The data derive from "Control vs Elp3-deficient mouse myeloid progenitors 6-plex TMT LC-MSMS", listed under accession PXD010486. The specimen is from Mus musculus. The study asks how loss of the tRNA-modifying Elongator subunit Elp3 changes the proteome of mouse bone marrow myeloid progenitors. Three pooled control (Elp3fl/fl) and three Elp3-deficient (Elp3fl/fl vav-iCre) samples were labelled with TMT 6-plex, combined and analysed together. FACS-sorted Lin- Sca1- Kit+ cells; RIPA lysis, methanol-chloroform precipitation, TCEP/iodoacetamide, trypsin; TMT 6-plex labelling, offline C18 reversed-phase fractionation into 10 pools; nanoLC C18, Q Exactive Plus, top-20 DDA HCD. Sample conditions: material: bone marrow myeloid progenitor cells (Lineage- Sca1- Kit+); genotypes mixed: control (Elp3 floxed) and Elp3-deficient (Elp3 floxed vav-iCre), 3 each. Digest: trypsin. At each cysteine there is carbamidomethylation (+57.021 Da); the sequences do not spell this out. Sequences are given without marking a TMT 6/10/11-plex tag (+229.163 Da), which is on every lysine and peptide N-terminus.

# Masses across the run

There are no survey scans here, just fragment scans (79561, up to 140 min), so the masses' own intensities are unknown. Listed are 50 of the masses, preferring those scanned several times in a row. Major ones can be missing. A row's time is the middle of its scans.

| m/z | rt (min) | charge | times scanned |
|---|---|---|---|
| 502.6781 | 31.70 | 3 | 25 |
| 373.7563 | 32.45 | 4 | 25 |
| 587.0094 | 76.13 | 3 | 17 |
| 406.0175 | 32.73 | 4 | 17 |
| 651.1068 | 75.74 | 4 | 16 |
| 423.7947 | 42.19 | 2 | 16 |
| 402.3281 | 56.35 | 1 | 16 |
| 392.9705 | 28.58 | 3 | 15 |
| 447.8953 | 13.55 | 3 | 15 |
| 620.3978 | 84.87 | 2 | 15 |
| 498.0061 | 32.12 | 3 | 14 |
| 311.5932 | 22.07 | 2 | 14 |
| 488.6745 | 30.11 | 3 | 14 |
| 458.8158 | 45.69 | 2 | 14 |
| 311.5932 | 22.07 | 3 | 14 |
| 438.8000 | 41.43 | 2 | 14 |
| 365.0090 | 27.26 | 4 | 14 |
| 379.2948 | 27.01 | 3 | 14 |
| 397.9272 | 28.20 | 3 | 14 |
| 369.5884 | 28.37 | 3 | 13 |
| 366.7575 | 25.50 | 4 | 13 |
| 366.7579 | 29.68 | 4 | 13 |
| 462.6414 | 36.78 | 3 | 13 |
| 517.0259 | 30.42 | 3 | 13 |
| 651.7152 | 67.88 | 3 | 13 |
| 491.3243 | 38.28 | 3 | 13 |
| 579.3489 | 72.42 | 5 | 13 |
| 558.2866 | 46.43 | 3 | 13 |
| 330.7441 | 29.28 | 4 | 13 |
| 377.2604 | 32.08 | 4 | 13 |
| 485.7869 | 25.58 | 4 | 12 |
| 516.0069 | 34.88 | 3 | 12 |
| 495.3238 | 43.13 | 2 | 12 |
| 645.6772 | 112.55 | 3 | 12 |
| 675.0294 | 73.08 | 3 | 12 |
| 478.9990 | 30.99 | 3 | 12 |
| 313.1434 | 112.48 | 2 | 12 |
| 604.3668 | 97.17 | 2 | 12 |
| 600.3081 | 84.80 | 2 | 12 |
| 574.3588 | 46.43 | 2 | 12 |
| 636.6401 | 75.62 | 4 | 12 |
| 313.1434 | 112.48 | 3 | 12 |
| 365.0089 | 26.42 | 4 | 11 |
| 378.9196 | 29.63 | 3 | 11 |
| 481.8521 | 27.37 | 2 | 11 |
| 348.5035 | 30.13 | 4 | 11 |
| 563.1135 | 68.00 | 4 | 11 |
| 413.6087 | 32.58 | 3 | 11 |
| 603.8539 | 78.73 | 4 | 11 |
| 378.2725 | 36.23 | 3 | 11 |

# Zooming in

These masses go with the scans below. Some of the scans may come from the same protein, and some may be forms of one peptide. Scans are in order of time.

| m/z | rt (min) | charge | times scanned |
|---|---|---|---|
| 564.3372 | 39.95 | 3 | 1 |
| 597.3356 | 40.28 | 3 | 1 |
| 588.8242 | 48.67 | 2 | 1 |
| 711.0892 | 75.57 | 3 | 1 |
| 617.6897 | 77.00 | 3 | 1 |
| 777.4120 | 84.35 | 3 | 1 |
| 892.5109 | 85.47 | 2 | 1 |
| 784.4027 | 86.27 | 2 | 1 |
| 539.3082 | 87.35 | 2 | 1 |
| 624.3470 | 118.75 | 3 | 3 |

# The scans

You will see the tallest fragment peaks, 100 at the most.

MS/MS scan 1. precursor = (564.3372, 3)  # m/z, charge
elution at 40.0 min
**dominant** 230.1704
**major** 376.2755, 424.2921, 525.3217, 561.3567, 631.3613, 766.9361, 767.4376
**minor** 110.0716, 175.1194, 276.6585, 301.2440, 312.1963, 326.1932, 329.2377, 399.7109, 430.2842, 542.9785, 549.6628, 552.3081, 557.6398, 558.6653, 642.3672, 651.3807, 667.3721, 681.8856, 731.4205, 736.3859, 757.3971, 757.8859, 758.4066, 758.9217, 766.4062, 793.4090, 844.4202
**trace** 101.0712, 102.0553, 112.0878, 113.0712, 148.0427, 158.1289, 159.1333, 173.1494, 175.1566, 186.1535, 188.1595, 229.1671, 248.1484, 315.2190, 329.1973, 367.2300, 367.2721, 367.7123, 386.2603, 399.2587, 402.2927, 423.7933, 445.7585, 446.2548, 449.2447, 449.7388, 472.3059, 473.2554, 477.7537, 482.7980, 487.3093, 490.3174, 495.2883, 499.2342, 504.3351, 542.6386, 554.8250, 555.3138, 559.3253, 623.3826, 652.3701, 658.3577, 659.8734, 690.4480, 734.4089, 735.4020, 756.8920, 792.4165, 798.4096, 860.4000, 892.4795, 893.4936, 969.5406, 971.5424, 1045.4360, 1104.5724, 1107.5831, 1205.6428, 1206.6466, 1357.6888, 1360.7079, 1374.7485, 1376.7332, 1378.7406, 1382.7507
Annotated peaks: y1+ = 376.2755; y2+ = 490.3174; y3++ = 424.2921; y5++ = 525.3217; y7++ = 631.3613; y8++ = 681.8856; b1+ = 329.2377; b2+ = 430.2842; b4+ = 642.3672; b6+ = 844.4202; b8++ = 658.3577; y2-H2O+ = 472.3059; a1+ = 301.2440; a2+ = 402.2927; precursor-NH3+++ = 558.6653; whole tag = 230.1704
Ranking:
1) VTPDSDKNK - secure, 99%
From: Filamin-B (Flnb, Q80X90)

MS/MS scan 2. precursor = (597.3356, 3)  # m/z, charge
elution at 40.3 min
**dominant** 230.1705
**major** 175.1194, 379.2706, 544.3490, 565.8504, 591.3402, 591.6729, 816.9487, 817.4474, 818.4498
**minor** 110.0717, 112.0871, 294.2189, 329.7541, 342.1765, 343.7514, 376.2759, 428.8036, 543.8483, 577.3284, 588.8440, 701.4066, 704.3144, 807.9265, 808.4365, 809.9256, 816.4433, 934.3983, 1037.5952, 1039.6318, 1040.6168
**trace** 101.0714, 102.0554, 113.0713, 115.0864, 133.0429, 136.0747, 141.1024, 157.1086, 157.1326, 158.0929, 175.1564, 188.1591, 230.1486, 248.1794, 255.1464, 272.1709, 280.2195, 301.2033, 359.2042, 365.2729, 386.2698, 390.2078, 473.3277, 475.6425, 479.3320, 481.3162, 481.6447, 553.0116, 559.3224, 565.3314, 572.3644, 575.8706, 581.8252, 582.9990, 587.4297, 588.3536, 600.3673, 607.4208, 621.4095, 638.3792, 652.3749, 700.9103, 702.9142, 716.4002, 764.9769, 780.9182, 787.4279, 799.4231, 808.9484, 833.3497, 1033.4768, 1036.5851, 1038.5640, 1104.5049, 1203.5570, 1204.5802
Annotated peaks: y1+ = 175.1194; y3+ = 359.2042; y6+ = 704.3144; y7+ = 833.3497; y8+ = 934.3983; y9+ = 1033.4768; y10+ = 1104.5049; y11+ = 1203.5570; b1+ = 587.4297; b1++ = 294.2189; b2++ = 343.7514; b3++ = 379.2706; b4++ = 428.8036; b5++ = 479.3320; b6++ = 543.8483; b7++ = 572.3644; b8++ = 652.3749; b9++ = 716.4002; b11++ = 808.4365; y1-H2O+ = 157.1086; y1-NH3+ = 158.0929; y3-NH3+ = 342.1765; precursor-H2O+++ = 591.3402; precursor-NH3+++ = 591.6729; Q immonium = 101.0714; E immonium = 102.0554; R-NH3 immonium = 112.0871; C(cam) immonium = 133.0429; whole tag = 230.1705
Ranking:
1) KVAVTEGCQPSR - secure, 99%
From: Filamin-B (Flnb, Q80X90)

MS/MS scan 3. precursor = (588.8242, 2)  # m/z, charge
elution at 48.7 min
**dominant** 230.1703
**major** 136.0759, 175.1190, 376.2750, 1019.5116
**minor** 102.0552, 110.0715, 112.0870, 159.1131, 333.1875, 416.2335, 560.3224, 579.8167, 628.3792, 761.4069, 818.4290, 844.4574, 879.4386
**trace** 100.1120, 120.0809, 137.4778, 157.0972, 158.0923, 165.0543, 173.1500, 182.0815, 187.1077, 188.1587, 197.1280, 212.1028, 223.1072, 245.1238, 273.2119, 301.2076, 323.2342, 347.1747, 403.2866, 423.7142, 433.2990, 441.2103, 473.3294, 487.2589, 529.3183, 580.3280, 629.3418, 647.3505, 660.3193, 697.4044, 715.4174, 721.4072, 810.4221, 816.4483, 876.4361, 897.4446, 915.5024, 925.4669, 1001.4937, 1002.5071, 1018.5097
Annotated peaks: y1+ = 175.1190; y3+ = 333.1875; y7+ = 761.4069; y8+ = 876.4361; b1+ = 301.2076; b2+ = 416.2335; b3+ = 529.3183; b4+ = 628.3792; b5+ = 715.4174; b6+ = 844.4574; b7+ = 915.5024; y1-NH3+ = 158.0923; y2-NH3+ = 245.1238; y4-NH3++ = 223.1072; b5-H2O+ = 697.4044; a1+ = 273.2119; precursor-H2O++ = 579.8167; E immonium = 102.0552; R-NH3 immonium = 112.0870; whole tag = 230.1703
Ranking:
1) ADIVSEASR - secure, 99%
From: Oxysterol-binding protein-related protein 1 (Osbpl1a, Q91XL9)

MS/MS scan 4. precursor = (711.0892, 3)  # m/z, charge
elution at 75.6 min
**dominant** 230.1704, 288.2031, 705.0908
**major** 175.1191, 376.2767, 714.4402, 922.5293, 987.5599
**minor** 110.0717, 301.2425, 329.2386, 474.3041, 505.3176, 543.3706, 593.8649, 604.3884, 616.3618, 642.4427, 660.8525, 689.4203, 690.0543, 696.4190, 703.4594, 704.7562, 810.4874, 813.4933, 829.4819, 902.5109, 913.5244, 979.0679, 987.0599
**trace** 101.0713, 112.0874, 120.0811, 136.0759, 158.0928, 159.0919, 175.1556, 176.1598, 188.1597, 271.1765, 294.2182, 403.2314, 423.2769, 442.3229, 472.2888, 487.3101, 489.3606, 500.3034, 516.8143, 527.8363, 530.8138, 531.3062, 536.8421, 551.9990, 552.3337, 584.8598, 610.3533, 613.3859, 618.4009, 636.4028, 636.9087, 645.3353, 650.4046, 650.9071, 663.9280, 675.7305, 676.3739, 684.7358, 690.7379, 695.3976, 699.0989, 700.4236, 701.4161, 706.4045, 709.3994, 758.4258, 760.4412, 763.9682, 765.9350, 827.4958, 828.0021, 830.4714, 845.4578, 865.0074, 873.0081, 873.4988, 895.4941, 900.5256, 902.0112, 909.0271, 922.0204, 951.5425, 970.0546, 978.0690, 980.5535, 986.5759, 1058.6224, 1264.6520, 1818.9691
Annotated peaks: y1+ = 175.1191; y2+ = 288.2031; y4+ = 474.3041; y9++ = 610.3533; y14++ = 873.4988; y15++ = 902.0112; b1+ = 329.2386; b3+ = 500.3034; b4+ = 613.3859; b5+ = 714.4402; b6+ = 813.4933; b9++ = 663.9280; b12++ = 829.4819; b13++ = 873.0081; b14++ = 922.5293; b15++ = 979.0679; y1-NH3+ = 158.0928; y2-NH3+ = 271.1765; b5-H2O+ = 696.4190; b14-H2O++ = 913.5244; b15-H2O++ = 970.0546; a1+ = 301.2425; precursor-H2O+++ = 705.0908; R-NH3 immonium = 112.0874; whole tag = 230.1704; y15++ isotope = 902.5109
Ranking:
1) VGNLTVVGKESDSVLR - secure, 99%
From: Aspartate aminotransferase, cytoplasmic (Got1, P05201)

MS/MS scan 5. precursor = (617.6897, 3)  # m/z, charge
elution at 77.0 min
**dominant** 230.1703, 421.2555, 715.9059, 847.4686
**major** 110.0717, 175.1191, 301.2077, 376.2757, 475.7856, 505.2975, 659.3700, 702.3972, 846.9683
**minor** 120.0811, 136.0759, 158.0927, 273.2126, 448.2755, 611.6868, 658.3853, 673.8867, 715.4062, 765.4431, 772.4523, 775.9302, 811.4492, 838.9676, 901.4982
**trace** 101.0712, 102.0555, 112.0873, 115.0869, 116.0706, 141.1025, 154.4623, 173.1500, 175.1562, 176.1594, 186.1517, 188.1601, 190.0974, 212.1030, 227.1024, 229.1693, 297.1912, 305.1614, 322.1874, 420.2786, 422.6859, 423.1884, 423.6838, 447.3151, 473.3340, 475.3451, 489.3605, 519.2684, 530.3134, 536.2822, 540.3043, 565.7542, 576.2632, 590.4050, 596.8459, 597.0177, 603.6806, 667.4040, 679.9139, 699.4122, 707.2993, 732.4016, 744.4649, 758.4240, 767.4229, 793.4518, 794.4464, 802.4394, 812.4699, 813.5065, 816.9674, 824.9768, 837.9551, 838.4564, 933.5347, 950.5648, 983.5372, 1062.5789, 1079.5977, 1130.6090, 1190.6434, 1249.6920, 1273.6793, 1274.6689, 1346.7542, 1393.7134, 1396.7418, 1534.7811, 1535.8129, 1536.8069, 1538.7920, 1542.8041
Annotated peaks: y1+ = 175.1191; y2+ = 322.1874; y3+ = 421.2555; y4+ = 536.2822; y6+ = 950.5648; y6++ = 475.7856; y7+ = 1079.5977; y7++ = 540.3043; y8++ = 596.8459; y9+ = 1249.6920; y10+ = 1346.7542; y10++ = 673.8867; y11++ = 702.3972; y12++ = 775.9302; b1+ = 301.2077; b2+ = 448.2755; b3+ = 505.2975; b5+ = 659.3700; b6+ = 772.4523; b7+ = 901.4982; b9++ = 658.3853; b10++ = 715.9059; b11++ = 765.4431; b12++ = 838.9676; y1-NH3+ = 158.0927; y2-NH3+ = 305.1614; y6-NH3+ = 933.5347; y7-NH3+ = 1062.5789; y12-NH3++ = 767.4229; a1+ = 273.2126; a2+ = 420.2786; a6+ = 744.4649; precursor-H2O+++ = 611.6868; int GPG = 212.1030; int GKD = 530.3134; E immonium = 102.0555; R-NH3 immonium = 112.0873; F immonium = 120.0811; whole tag = 230.1703
Ranking:
1) AFGPGIEGKDVFR - secure, 99%
From: Filamin-B (Flnb, Q80X90)

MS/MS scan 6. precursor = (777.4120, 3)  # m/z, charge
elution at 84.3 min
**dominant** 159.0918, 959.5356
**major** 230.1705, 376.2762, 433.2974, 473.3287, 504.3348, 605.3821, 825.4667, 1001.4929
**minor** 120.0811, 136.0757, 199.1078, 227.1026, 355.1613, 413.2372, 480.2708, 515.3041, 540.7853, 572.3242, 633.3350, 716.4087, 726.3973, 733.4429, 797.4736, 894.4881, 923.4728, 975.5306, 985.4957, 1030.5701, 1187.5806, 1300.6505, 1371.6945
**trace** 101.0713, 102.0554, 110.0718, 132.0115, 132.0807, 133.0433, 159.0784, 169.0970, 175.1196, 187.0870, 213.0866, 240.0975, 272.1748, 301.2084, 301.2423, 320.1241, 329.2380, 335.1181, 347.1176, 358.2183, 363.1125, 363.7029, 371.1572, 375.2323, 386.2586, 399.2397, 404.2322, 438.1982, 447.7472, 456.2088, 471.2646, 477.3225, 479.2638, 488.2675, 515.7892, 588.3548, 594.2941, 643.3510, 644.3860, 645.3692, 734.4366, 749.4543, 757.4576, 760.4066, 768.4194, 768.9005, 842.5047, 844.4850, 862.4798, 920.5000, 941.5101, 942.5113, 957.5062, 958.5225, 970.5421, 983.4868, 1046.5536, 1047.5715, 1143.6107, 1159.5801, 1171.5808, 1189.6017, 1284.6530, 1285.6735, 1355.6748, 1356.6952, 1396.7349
Annotated peaks: y1+ = 376.2762; y2+ = 433.2974; y3+ = 504.3348; y4+ = 605.3821; y5+ = 733.4429; y6+ = 862.4798; y7+ = 959.5356; y7++ = 480.2708; y8+ = 1030.5701; y8++ = 515.7892; y17++ = 1001.4929; b1+ = 329.2380; b2+ = 386.2586; b3+ = 515.3041; b4+ = 572.3242; b6+ = 726.3973; b7+ = 825.4667; b8+ = 985.4957; b9+ = 1187.5806; b10+ = 1300.6505; b11+ = 1371.6945; y4-NH3+ = 588.3548; y5-NH3+ = 716.4087; y5-H2O++ = 358.2183; y7-NH3+ = 942.5113; y7-H2O++ = 471.2646; a1+ = 301.2423; a7+ = 797.4736; a8+ = 957.5062; a9+ = 1159.5801; int AP = 169.0970; int PE-CO = 199.1078; int PE = 227.1026; int CW[Oxidation]-CO = 335.1181; int PEQ = 355.1613; int CW[Oxidation] = 363.1125; int PEQT = 456.2088; Q immonium = 101.0713; E immonium = 102.0554; C(cam) immonium = 133.0433; W immonium = 159.0918; whole tag = 230.1705
Ranking:
1) VGEGPGVCW[Oxidation]LAPEQTAGK - favoured, 75%
From: Aminopeptidase B (Rnpep, Q8VCT3), if the peptide is right

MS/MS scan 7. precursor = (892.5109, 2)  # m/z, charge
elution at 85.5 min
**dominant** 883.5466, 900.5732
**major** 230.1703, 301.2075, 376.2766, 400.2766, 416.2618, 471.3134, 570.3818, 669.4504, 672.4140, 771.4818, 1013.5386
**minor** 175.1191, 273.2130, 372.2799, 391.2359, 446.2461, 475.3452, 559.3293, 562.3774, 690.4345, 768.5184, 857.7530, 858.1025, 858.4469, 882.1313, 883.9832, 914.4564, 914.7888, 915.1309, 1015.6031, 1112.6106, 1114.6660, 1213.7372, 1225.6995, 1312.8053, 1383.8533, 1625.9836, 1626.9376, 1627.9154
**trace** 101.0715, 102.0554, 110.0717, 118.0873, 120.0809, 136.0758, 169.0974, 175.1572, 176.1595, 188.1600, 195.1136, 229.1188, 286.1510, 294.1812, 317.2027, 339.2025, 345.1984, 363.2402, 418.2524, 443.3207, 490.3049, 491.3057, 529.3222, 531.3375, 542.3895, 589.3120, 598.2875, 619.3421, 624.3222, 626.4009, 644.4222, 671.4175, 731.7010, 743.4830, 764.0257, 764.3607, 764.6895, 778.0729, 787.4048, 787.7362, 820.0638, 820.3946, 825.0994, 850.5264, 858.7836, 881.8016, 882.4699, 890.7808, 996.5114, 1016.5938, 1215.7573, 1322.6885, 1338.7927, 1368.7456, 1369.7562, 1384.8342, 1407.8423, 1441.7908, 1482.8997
Annotated peaks: y1+ = 175.1191; y4+ = 416.2618; y10+ = 1013.5386; y11+ = 1112.6106; y12+ = 1225.6995; b1+ = 317.2027; b2+ = 446.2461; b3+ = 559.3293; b4+ = 672.4140; b5+ = 771.4818; y3-NH3+ = 286.1510; y10-NH3+ = 996.5114; b6-H2O+ = 850.5264; a2+ = 418.2524; a3+ = 531.3375; a4+ = 644.4222; a5+ = 743.4830; int PGSQLD = 598.2875; Q immonium = 101.0715; E immonium = 102.0554; whole tag = 230.1703
Ranking:
1) SELLVPGSQLDLGAR - secure, 99%
From: Processing of 1, ribonuclease P/MRP family, (S. cerevisiae) (Pop1, Q8K205)

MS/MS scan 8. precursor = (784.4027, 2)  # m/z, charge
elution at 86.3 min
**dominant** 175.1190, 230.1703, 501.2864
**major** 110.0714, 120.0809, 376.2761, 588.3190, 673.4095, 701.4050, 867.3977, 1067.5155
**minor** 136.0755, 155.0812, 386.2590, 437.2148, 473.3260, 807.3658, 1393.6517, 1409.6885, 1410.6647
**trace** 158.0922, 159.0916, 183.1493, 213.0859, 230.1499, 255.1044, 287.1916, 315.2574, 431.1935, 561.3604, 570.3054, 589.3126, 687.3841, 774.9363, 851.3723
Annotated peaks: y1+ = 175.1190; y3+ = 437.2148; y7+ = 867.3977; y9+ = 1067.5155; b1+ = 287.1916; b2+ = 386.2590; b3+ = 501.2864; b4+ = 588.3190; b5+ = 701.4050; y1-NH3+ = 158.0922; b4-H2O+ = 570.3054; a5+ = 673.4095; int PG = 155.0812; int PGFE = 431.1935; F immonium = 120.0809; whole tag = 230.1703
Ranking:
1) GVDSIPGFEFDR - secure, 99%
From: Aminopeptidase B (Rnpep, Q8VCT3)

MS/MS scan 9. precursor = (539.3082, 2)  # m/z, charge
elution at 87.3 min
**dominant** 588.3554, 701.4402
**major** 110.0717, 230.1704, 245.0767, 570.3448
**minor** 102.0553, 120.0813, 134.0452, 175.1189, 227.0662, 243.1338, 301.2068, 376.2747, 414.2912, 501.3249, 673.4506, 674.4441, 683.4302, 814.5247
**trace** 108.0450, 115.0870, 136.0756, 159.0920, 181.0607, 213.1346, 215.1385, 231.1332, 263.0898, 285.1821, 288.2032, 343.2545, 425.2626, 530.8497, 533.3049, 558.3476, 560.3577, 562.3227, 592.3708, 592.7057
Annotated peaks: y1+ = 134.0452; y2+ = 263.0898; b1+ = 301.2068; b2+ = 414.2912; b3+ = 501.3249; b4+ = 588.3554; b5+ = 701.4402; b6+ = 814.5247; y2-H2O+ = 245.0767; b4-H2O+ = 570.3448; b5-H2O+ = 683.4302; a4+ = 560.3577; int LE-CO = 215.1385; int LE = 243.1338; E immonium = 102.0553; whole tag = 230.1704
Ranking:
1) ALSSILED isolated at M+1 - secure, 99%
From: Nucleolar protein 9 (Nop9, Q8BMC4)

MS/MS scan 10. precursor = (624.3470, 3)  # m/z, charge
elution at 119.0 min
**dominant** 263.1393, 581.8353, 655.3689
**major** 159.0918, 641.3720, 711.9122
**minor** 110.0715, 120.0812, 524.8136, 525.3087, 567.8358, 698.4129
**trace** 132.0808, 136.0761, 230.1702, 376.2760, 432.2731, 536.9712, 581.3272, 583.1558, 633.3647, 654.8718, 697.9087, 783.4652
Annotated peaks: y2+ = 263.1393; b3++ = 432.2731; b5++ = 524.8136; b6++ = 581.8353; b7++ = 655.3689; b8++ = 711.9122; F immonium = 120.0812; W immonium = 159.0918; whole tag = 230.1702
Ranking:
1) FKEANNFLWPF - secure, 99%
From: Large ribosomal subunit protein uL30 (Rpl7, P14148)

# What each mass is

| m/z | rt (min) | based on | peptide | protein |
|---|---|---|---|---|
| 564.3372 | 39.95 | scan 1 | VTPDSDKNK | Flnb |
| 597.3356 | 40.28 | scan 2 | KVAVTEGCQPSR | Flnb |
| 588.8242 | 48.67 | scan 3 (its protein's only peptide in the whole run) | ADIVSEASR | Osbpl1a (rests on one peptide) |
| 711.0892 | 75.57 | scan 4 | VGNLTVVGKESDSVLR | Got1 |
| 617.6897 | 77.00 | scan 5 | AFGPGIEGKDVFR | Flnb |
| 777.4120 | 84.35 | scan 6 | VGEGPGVCW[Oxidation]LAPEQTAGK (uncertain) | Rnpep, if the peptide is right |
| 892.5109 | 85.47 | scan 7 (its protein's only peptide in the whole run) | SELLVPGSQLDLGAR | Pop1 (rests on one peptide) |
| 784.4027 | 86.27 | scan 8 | GVDSIPGFEFDR | Rnpep |
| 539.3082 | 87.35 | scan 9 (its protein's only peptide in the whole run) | ALSSILED isolated at M+1 | Nop9 (rests on one peptide) |
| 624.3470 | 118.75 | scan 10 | FKEANNFLWPF | Rpl7 |

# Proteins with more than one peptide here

- Scans 1, 2 and 5: 3 peptides of Filamin-B (Flnb, Q80X90). These scans cover residues 305-313, 1233-1245 and 1319-1330 of its 2602 residues.